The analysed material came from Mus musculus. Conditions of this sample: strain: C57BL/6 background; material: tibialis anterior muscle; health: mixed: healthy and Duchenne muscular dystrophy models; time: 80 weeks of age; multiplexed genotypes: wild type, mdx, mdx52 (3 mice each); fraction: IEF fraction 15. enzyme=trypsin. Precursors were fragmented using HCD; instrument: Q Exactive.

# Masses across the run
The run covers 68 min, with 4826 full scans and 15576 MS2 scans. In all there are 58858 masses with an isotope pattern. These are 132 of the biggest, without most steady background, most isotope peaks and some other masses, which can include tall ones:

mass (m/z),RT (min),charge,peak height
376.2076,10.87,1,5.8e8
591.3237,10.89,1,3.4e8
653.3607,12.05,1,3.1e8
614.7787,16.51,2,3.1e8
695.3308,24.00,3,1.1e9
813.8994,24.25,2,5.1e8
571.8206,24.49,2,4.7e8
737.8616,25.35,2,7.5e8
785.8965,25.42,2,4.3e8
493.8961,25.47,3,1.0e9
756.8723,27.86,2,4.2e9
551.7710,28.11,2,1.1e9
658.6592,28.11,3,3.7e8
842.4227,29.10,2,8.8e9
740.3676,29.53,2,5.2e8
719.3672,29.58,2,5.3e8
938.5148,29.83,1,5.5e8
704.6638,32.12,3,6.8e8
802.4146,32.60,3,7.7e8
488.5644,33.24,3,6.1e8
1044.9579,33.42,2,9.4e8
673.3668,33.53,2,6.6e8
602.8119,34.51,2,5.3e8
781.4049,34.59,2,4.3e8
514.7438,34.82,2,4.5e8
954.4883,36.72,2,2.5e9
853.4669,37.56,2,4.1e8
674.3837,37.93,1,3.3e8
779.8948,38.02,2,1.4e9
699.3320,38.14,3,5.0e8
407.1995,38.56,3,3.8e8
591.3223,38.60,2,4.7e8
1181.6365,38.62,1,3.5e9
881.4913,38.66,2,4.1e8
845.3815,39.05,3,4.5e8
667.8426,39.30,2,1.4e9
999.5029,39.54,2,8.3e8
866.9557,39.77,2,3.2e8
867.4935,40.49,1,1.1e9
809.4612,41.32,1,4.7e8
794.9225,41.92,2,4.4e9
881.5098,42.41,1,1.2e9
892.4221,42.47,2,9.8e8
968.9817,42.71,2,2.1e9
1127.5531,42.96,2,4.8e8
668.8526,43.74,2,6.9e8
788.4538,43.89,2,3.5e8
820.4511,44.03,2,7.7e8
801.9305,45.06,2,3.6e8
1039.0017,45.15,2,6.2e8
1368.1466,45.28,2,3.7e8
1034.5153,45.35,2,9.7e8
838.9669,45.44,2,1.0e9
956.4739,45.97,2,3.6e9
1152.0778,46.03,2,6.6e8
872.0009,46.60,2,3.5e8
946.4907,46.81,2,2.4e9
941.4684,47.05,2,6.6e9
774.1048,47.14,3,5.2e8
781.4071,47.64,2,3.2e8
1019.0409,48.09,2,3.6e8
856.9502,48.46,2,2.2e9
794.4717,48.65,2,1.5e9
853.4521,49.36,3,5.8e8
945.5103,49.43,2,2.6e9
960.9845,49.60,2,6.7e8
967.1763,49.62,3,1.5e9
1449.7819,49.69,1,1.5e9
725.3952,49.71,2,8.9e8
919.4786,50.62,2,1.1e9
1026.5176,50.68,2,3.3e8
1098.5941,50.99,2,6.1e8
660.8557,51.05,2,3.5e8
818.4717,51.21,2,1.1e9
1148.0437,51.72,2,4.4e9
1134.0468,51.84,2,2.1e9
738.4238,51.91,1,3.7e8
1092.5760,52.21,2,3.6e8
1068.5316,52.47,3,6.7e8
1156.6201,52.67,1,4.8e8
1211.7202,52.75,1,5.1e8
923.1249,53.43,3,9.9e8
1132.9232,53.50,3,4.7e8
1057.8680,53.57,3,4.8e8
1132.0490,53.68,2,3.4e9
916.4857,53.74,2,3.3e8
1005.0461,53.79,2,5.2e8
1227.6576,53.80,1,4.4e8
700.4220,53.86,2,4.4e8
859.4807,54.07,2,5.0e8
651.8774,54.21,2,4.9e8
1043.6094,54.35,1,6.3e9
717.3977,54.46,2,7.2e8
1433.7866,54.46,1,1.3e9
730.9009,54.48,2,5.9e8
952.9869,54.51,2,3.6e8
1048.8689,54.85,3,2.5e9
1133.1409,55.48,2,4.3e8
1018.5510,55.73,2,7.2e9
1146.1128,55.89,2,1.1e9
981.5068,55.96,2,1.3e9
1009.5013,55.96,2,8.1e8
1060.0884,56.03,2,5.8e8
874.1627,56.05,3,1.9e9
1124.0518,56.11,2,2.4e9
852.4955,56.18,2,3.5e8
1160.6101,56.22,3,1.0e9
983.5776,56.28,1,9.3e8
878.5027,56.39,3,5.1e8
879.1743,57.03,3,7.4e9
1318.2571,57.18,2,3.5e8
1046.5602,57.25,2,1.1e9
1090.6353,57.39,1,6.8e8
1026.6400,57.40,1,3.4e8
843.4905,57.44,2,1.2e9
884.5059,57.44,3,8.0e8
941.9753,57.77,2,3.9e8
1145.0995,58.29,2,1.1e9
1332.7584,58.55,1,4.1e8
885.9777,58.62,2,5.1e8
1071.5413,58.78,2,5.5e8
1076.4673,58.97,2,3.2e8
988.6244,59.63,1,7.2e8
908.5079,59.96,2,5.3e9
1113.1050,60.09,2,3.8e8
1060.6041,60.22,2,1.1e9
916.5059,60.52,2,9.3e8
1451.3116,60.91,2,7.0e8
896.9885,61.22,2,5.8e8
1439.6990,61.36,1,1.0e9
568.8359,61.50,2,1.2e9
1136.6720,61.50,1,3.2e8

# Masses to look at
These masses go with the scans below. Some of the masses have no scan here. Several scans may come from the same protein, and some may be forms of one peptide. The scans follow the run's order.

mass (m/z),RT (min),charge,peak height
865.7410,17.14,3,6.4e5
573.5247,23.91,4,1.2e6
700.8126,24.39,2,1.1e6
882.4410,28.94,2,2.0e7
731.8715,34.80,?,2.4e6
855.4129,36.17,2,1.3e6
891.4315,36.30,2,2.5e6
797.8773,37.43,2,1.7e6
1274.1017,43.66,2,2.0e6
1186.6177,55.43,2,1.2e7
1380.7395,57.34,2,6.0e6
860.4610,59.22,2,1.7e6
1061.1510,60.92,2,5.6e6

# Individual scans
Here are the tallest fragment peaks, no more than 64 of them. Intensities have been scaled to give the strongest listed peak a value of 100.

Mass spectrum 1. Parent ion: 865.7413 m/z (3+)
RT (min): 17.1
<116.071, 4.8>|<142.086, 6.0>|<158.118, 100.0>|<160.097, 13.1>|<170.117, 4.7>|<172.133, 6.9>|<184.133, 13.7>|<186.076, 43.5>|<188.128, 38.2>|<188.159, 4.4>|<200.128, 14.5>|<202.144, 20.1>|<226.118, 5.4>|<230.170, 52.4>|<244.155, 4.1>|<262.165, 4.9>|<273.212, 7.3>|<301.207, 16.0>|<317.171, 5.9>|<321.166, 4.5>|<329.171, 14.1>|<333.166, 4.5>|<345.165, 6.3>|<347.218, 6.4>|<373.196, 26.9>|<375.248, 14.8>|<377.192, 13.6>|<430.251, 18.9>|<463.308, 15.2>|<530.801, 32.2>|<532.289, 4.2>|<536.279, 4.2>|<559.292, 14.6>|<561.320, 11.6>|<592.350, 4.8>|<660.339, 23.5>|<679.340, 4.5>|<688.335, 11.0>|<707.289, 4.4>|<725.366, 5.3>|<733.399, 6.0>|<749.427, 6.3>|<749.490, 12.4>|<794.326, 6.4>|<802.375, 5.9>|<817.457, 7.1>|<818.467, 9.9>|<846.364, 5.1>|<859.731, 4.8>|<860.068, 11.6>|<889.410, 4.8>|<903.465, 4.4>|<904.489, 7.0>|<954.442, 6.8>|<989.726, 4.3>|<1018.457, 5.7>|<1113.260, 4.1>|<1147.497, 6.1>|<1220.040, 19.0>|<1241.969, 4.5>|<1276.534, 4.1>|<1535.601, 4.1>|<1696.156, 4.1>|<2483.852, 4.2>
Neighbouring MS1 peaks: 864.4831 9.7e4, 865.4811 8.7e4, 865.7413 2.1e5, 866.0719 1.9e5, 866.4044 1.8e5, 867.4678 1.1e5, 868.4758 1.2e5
Putative IDs:
  (tmt)-AEEEGGSEEEGSDRSPQESK(tmt), very strong
Fragment ions: cleaved tag 230.17 | a1 273.21 | b1 301.21 | b2 430.25 | y2 463.31 | y7^2 530.80 | b3 559.29 | y3 592.35 | y10^2 660.34 | b4 688.34 | b6 802.38 | y5 817.46 | b14^2 846.36 | precursor-H2O^3 859.73 | precursor-NH3^3 860.07 | b7 889.41 | y6 904.49 | y16^2 954.44 | b8 1018.46 | b9 1147.50 | b10 1276.53

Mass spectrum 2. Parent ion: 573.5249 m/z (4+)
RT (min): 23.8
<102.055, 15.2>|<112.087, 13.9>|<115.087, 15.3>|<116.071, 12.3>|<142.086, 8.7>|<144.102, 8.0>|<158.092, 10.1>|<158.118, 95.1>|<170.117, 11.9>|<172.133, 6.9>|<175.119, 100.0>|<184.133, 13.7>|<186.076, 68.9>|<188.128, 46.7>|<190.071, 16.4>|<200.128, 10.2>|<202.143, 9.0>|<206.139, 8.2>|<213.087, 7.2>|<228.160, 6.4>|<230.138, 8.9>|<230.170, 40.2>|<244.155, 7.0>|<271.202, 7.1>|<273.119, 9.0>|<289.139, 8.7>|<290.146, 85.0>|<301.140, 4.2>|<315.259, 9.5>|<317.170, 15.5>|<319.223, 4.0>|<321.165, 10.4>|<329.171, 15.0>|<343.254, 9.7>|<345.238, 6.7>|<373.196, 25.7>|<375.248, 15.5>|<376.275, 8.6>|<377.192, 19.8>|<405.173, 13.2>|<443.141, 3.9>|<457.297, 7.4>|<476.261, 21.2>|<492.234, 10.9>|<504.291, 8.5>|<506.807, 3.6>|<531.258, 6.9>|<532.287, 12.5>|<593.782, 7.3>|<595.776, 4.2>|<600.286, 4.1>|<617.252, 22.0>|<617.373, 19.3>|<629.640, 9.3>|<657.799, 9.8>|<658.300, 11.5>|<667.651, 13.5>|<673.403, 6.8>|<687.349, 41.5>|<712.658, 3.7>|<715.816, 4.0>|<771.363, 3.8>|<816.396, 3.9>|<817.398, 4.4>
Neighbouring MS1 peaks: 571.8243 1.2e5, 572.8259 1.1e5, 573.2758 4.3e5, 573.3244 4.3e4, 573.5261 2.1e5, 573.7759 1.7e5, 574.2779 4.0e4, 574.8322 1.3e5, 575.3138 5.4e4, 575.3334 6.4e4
Putative IDs:
  (tmt)-LGGDDEERESSLRPDDDR via the M+1 peak, strong
Fragment ions: E immonium 102.06 | R-NH3 immonium 112.09 | y1-NH3 158.09 | y1 175.12 | cleaved tag 230.17 | y2-NH3 273.12 | y2 290.15 | a1 315.26 | b1 343.25 | y3 405.17 | int(PDDD) 443.14 | b3 457.30 | y12^3 492.23 | y5 617.25 | b16^3 667.65 | b5 687.35 | b6 816.40 | b6 M+1 817.40

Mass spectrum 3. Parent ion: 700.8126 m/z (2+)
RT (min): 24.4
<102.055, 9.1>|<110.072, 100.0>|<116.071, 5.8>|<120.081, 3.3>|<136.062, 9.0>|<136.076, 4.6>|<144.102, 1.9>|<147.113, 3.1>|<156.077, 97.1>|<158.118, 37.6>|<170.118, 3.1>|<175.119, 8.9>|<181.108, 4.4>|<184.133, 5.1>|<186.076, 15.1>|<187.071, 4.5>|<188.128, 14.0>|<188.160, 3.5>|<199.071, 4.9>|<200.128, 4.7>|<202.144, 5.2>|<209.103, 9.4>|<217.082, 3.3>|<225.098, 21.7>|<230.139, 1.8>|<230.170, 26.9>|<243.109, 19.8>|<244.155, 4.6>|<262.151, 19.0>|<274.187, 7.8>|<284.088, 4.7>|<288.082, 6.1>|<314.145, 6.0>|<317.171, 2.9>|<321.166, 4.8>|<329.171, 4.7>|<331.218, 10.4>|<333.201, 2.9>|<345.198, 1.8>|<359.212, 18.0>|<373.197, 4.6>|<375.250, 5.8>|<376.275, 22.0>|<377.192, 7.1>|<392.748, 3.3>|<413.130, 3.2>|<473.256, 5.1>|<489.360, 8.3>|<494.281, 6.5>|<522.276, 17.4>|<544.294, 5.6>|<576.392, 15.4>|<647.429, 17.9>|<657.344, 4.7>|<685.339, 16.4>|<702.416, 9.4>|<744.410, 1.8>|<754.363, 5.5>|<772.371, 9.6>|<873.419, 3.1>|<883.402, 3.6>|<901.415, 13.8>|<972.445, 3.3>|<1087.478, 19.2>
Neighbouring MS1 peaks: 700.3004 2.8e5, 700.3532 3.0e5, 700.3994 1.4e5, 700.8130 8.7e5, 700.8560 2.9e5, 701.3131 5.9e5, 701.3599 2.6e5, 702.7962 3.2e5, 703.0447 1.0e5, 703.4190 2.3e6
Putative IDs:
  (tmt)-EYYSEADASH, very strong
Fragment ions: E immonium 102.06 | H immonium 110.07 | Y immonium 136.08 | y1 156.08 | int(AD) 187.07 | int(SE-H2O) 199.07 | int(SE) 217.08 | y2-H2O 225.10 | cleaved tag 230.17 | y2 243.11 | y3 314.15 | a1 331.22 | b1 359.21 | a2 494.28 | b2 522.28 | a3 657.34 | b3 685.34 | b4-H2O 754.36 | b4 772.37 | a5 873.42 | b5-H2O 883.40 | b5 901.42 | b6 972.45 | b7 1087.48

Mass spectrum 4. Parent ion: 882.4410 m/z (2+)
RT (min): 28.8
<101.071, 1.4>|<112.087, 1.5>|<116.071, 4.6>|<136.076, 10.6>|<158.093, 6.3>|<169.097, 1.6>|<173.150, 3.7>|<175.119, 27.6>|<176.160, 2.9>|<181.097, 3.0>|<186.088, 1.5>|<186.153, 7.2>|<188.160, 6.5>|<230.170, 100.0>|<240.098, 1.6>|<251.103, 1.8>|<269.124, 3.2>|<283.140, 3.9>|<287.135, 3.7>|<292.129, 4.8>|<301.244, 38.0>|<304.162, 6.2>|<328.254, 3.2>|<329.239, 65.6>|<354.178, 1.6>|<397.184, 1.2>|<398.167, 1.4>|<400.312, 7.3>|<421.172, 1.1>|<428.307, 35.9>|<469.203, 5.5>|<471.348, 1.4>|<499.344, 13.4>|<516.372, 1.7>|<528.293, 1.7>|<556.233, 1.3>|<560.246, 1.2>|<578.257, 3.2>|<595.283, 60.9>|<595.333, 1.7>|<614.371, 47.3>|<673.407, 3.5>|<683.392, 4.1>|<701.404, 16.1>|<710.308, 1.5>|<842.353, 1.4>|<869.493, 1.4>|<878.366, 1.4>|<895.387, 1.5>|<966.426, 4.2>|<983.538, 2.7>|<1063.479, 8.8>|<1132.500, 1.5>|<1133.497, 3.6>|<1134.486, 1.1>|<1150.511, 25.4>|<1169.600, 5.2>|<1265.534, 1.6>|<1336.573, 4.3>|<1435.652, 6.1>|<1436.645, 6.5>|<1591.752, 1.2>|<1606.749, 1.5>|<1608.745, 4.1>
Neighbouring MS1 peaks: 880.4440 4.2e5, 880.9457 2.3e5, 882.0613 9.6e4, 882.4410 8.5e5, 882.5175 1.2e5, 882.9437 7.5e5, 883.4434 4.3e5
Putative IDs:
  (tmt)-VVAN(deam)SPANADYQER, very strong
Fragment ions: Q immonium 101.07 | R-NH3 immonium 112.09 | Y immonium 136.08 | y1-NH3 158.09 | int(PA) 169.10 | y1 175.12 | int(AN) 186.09 | cleaved tag 230.17 | int(PAN) 283.14 | y2-NH3 287.14 | int(YQ) 292.13 | a1 301.24 | y2 304.16 | b1 329.24 | int(PANA) 354.18 | a2 400.31 | int(YQE) 421.17 | b2 428.31 | int(PANAD) 469.20 | a3 471.35 | b3 499.34 | y4-NH3 578.26 | y4 595.28 | b4 614.37 | a5 673.41 | b5-H2O 683.39 | b5 701.40 | y5 710.31 | b7 869.49 | y7-NH3 878.37 | y7 895.39 | y8 966.43 | b8 983.54 | y9 1063.48 | y10-H2O 1132.50 | y10 1150.51 | b10 1169.60 | y11 1265.53 | y12 1336.57 | y13 1435.65 | y13 M+1 1436.65

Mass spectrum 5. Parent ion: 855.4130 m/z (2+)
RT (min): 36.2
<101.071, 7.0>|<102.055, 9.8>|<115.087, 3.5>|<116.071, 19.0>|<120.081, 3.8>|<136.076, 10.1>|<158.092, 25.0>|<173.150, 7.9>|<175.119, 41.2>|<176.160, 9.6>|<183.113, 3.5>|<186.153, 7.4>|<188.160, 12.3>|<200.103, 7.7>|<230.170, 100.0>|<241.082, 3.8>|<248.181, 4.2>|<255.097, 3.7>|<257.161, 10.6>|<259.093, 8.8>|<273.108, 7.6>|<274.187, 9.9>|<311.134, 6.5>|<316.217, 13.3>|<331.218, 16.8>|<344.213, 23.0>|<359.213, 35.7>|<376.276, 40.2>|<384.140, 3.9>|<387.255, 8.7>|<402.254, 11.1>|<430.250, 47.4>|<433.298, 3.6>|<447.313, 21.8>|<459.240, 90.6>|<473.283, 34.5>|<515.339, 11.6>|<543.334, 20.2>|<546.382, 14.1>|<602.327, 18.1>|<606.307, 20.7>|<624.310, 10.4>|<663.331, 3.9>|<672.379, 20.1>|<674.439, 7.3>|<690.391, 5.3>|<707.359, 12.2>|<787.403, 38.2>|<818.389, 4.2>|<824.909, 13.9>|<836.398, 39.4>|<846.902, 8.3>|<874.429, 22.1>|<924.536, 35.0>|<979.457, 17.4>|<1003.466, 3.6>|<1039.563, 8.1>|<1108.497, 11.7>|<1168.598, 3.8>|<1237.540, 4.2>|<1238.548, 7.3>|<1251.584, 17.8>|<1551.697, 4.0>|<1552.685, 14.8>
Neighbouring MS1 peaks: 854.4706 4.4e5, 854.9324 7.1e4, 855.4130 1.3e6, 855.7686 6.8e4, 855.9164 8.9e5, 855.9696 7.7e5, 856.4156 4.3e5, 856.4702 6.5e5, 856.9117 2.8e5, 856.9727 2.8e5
Putative IDs:
  (tmt)-NDFTEE(me)EEAQVR, strong
Fragment ions: Q immonium 101.07 | E immonium 102.06 | F immonium 120.08 | y1-NH3 158.09 | y1 175.12 | int(AQ) 200.10 | cleaved tag 230.17 | int(EE-H2O) 241.08 | int(EE(me)-H2O) 255.10 | y2-NH3 257.16 | int(EE) 259.09 | int(EE(me)) 273.11 | y2 274.19 | a1 316.22 | b1 344.21 | b2 459.24 | y4 473.28 | y5 602.33 | b3 606.31 | b4 707.36 | b5-H2O 818.39 | b5 836.40 | precursor-NH3^2 846.90 | y7 874.43 | b6 979.46 | y8 1003.47 | b7 1108.50 | b8 1237.54 | y10 1251.58

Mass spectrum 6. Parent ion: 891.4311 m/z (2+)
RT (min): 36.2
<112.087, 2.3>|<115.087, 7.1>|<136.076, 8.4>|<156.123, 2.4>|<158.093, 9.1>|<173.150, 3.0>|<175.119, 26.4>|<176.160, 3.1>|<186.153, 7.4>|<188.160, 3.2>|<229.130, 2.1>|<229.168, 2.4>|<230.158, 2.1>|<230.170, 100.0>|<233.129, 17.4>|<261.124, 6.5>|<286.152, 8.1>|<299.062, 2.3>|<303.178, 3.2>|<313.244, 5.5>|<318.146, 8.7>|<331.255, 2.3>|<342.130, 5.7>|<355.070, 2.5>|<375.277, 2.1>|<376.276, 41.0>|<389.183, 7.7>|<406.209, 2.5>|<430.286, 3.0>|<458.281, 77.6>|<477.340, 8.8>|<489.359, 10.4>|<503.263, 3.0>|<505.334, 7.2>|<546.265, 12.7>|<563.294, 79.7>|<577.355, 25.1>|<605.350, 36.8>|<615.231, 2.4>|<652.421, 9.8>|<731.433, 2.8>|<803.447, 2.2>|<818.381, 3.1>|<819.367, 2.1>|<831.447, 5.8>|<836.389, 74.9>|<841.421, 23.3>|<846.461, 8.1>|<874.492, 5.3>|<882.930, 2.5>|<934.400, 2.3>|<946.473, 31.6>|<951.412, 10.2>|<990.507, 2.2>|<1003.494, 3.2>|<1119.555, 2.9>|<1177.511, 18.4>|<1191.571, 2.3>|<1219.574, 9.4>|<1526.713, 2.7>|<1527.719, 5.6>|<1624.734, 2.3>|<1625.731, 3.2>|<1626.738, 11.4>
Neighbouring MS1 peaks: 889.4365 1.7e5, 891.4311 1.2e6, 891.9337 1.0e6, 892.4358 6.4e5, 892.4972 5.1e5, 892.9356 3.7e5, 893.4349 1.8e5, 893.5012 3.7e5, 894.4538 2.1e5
Putative IDs:
  (tmt)-K(succ)FPEDGSEPYGAR, strong
Fragment ions: R-NH3 immonium 112.09 | Y immonium 136.08 | y1-NH3 158.09 | y1 175.12 | y2-NH3 229.13 | cleaved tag 230.17 | int(PY-CO) 233.13 | int(PY) 261.12 | y3-NH3 286.15 | y3 303.18 | int(PYG) 318.15 | int(PED) 342.13 | int(PYGA) 389.18 | a1 430.29 | b1 458.28 | y5-NH3 546.27 | y5 563.29 | a2 577.36 | b2 605.35 | int(PEDGSE) 615.23 | a4 803.45 | y8-H2O 818.38 | y8-NH3 819.37 | b4 831.45 | y8 836.39 | b5 946.47 | y9 951.41 | b6 1003.49 | y11 1177.51 | a8 1191.57 | b8 1219.57

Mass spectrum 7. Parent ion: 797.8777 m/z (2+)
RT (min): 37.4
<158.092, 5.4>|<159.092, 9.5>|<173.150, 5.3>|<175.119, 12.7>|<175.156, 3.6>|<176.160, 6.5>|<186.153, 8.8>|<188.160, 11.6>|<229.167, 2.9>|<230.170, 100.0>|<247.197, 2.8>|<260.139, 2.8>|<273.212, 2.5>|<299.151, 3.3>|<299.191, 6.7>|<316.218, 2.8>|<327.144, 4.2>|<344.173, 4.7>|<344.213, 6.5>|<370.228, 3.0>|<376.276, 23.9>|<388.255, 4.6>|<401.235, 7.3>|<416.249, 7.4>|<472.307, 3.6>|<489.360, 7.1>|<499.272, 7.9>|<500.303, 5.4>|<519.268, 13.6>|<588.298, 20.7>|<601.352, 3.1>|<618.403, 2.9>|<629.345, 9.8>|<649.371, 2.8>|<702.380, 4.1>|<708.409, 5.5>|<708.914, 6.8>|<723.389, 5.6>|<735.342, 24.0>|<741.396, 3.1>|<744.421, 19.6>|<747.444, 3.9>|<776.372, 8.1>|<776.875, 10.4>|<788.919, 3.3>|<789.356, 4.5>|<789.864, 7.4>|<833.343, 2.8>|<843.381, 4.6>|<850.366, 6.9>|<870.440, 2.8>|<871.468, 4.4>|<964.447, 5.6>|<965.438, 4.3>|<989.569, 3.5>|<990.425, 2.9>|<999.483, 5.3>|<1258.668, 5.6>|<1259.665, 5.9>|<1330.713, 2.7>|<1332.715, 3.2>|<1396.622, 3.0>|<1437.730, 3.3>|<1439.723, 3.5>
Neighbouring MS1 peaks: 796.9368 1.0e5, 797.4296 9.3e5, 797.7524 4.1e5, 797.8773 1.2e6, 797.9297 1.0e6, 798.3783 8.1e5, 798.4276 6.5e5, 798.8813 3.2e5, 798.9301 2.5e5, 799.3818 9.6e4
Putative IDs:
  (tmt)-WGDRDSEGTWR via the M+1 peak, strong
Fragment ions: y1-NH3 158.09 | W immonium 159.09 | y1 175.12 | cleaved tag 230.17 | y2-NH3 344.17 | a1 388.26 | b1 416.25 | y4 519.27 | b3 588.30 | y6 735.34 | y7-NH3 833.34 | y7 850.37

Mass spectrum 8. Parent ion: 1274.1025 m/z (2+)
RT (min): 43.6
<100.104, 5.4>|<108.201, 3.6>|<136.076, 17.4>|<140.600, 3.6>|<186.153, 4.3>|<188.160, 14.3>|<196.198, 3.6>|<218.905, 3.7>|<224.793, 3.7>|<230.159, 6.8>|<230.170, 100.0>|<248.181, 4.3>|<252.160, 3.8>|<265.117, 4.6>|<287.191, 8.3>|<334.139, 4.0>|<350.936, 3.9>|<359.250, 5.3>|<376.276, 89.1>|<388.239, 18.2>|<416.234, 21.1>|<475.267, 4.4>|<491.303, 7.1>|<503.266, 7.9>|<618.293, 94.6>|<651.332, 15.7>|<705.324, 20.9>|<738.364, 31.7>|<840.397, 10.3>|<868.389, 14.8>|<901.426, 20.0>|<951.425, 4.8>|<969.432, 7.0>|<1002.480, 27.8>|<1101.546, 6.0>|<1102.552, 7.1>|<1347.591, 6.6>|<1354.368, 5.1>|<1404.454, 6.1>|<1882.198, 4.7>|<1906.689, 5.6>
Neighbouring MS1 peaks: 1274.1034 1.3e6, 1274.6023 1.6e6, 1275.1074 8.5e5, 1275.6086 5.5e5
Putative IDs:
  (tmt)-GESDSYTYSQVVTYSC(cam)DK(tmt), very strong
Fragment ions: Y immonium 136.08 | cleaved tag 230.17 | int(YT) 265.12 | b1 287.19 | y1-NH3 359.25 | y1 376.28 | a2 388.24 | b2 416.23 | a3 475.27 | y2 491.30 | b3 503.27 | b4 618.29 | y3 651.33 | b5 705.32 | y4 738.36 | a6 840.40 | b6 868.39 | y5 901.43 | b7-H2O 951.43 | b7 969.43 | y6 1002.48 | y7 1101.55 | y7 M+1 1102.55 | b10 1347.59

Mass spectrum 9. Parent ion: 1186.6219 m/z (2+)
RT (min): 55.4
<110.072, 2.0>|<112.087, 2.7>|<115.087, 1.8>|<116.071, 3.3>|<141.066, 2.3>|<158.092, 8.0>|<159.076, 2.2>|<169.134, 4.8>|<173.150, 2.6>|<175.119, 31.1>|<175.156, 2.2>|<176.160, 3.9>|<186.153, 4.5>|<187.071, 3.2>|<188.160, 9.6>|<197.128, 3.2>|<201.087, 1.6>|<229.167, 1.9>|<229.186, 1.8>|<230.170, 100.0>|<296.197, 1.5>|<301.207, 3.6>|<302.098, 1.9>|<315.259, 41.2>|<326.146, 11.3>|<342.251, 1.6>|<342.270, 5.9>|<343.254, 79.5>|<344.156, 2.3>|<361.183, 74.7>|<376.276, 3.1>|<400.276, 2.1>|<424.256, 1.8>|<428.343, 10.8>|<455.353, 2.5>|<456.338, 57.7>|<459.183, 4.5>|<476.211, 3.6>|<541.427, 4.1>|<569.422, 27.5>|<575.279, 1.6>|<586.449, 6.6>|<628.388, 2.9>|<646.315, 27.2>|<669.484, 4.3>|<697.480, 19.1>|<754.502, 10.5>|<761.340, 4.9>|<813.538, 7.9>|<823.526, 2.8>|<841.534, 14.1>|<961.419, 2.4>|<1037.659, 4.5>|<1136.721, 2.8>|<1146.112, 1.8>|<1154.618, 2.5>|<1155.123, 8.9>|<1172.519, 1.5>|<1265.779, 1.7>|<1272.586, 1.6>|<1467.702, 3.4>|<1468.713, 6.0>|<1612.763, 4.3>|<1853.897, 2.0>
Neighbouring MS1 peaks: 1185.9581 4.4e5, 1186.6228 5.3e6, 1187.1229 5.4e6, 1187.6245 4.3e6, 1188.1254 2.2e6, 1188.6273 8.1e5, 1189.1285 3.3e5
Putative IDs:
  (tmt)-IILQGSPVVQM(ox)AEDAVDGER, very strong
Fragment ions: R-NH3 immonium 112.09 | y1-NH3 158.09 | int(DA-CO) 159.08 | int(PV-CO) 169.13 | y1 175.12 | int(DA) 187.07 | int(PV) 197.13 | int(AE) 201.09 | cleaved tag 230.17 | int(PVV) 296.20 | int(DGE) 302.10 | a1 315.26 | b1 343.25 | y3-NH3 344.16 | y3 361.18 | int(PVVQ) 424.26 | a2 428.34 | b2 456.34 | y4-NH3 459.18 | y4 476.21 | a3 541.43 | b3 569.42 | y5 575.28 | y6 646.32 | a4 669.48 | b4 697.48 | b5 754.50 | y7 761.34 | a6 813.54 | b6-H2O 823.53 | b6 841.53 | y9 961.42 | b8 1037.66 | b9 1136.72 | precursor-CH4SO^2 1154.62 | y11-CH4SO 1172.52 | y14-CH4SO 1467.70 | y14-CH4SO M+1 1468.71

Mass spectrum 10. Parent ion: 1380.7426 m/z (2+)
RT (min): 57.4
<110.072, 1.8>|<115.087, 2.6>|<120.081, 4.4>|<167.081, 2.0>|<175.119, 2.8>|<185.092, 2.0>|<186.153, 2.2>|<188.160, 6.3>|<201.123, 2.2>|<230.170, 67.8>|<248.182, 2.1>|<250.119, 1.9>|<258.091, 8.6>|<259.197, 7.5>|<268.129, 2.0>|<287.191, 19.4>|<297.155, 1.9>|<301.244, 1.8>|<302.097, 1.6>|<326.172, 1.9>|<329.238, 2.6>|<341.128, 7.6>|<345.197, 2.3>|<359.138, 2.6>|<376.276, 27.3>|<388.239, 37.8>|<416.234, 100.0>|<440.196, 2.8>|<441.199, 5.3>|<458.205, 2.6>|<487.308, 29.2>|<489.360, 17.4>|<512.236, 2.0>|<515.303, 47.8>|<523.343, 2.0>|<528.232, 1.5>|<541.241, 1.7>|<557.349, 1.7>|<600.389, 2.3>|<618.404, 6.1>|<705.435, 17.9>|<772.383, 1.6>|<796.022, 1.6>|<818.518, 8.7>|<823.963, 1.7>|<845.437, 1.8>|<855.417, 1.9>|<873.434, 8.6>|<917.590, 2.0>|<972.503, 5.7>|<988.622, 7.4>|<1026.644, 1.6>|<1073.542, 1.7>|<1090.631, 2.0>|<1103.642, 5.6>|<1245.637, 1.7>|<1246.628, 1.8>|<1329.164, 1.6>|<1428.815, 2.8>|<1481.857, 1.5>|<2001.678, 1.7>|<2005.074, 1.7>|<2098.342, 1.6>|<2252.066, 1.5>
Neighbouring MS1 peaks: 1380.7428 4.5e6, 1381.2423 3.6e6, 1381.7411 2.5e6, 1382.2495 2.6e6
Putative IDs:
  (tmt)-GEVPC(cam)TVTTASPLDDAVLSELK(tmt), very strong
Fragment ions: int(SP-H2O) 167.08 | int(SP) 185.09 | int(TV) 201.12 | cleaved tag 230.17 | int(PC(cam)) 258.09 | a1 259.20 | b1 287.19 | int(DDA) 302.10 | int(EVP) 326.17 | int(PC(cam)T-H2O) 341.13 | int(PC(cam)T) 359.14 | y1 376.28 | a2 388.24 | b2 416.23 | int(PLDD) 441.20 | int(VPC(cam)T) 458.21 | a3 487.31 | y2 489.36 | int(PLDDA) 512.24 | b3 515.30 | y3-H2O 600.39 | y3 618.40 | y4 705.44 | b5 772.38 | y5 818.52 | a6 845.44 | b6-H2O 855.42 | b6 873.43 | y6 917.59 | b7 972.50 | y7 988.62 | b8 1073.54 | y8 1103.64 | b10 1245.64 | y11 1428.82

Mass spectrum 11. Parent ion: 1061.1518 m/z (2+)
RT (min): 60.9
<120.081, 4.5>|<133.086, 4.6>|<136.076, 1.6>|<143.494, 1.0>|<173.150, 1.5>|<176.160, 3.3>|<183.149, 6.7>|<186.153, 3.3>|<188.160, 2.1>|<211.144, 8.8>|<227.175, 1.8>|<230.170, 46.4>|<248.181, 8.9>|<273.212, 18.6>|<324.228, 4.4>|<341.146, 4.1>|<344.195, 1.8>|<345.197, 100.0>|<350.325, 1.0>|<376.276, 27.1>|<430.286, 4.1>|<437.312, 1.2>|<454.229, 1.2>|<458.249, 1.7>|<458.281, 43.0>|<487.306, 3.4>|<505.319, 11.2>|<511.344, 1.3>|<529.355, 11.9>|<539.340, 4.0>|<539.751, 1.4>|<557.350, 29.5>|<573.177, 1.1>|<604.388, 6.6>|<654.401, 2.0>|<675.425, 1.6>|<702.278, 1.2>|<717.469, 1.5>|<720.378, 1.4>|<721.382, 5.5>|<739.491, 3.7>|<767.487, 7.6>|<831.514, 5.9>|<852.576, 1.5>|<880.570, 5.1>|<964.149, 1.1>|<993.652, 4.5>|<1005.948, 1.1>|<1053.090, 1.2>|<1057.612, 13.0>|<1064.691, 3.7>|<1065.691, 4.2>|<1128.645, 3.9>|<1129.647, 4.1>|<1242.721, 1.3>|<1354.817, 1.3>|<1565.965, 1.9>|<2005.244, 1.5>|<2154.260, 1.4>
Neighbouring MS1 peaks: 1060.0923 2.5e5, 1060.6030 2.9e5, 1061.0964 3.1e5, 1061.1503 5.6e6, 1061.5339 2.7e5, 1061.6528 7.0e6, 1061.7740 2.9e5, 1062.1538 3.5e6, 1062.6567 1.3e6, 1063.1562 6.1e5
Putative IDs:
  (tmt)-N(deam)LVPLLLAPENLVEK(tmt), very strong
Fragment ions: int(PL-CO) 183.15 | int(PL) 211.14 | int(LL) 227.18 | cleaved tag 230.17 | int(PLL) 324.23 | int(PEN) 341.15 | b1 345.20 | y1 376.28 | a2 430.29 | int(PLLL) 437.31 | int(PENL) 454.23 | b2 458.28 | y2-H2O 487.31 | y2 505.32 | a3 529.36 | b3-H2O 539.34 | b3 557.35 | y3 604.39 | b4 654.40 | y4 717.47 | a5 739.49 | b5 767.49 | y5 831.51 | a6 852.58 | b6 880.57 | b7 993.65 | y7 1057.61 | b8 1064.69 | b8 M+1 1065.69 | y8 1128.65 | y8 M+1 1129.65 | y10 1354.82

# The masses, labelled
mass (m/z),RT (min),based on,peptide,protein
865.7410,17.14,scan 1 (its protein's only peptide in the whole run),(tmt)-AEEEGGSEEEGSDRSPQESK(tmt),Nefm (rests on one peptide)
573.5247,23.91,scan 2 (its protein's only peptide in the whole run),(tmt)-LGGDDEERESSLRPDDDR via the M+1 peak,Eif3a (rests on one peptide)
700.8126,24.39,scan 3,(tmt)-EYYSEADASH,Camk2a (or a close relative)
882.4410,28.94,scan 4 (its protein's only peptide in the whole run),(tmt)-VVAN(deam)SPANADYQER,Ldb3 (or a close relative) (rests on one peptide)
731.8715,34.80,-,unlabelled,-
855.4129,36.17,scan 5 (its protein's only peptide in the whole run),(tmt)-NDFTEE(me)EEAQVR,Skp1 (rests on one peptide)
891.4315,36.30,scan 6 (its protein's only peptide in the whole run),(tmt)-K(succ)FPEDGSEPYGAR,Fbp2 (rests on one peptide)
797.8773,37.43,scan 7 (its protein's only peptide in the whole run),(tmt)-WGDRDSEGTWR via the M+1 peak,Eif3a (rests on one peptide)
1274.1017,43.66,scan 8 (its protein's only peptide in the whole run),(tmt)-GESDSYTYSQVVTYSC(cam)DK(tmt),Cd55 (rests on one peptide)
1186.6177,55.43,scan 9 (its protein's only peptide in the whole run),(tmt)-IILQGSPVVQM(ox)AEDAVDGER,C3 (rests on one peptide)
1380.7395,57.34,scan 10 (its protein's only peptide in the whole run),(tmt)-GEVPC(cam)TVTTASPLDDAVLSELK(tmt),Atp5po (rests on one peptide)
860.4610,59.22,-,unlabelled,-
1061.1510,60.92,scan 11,(tmt)-N(deam)LVPLLLAPENLVEK(tmt),Atl2

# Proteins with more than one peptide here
- Scans 2 and 7: 2 peptides of Eukaryotic translation initiation factor 3 subunit A (Eif3a, P23116). These scans cover residues 890-900 and 939-956 of its 1344 residues.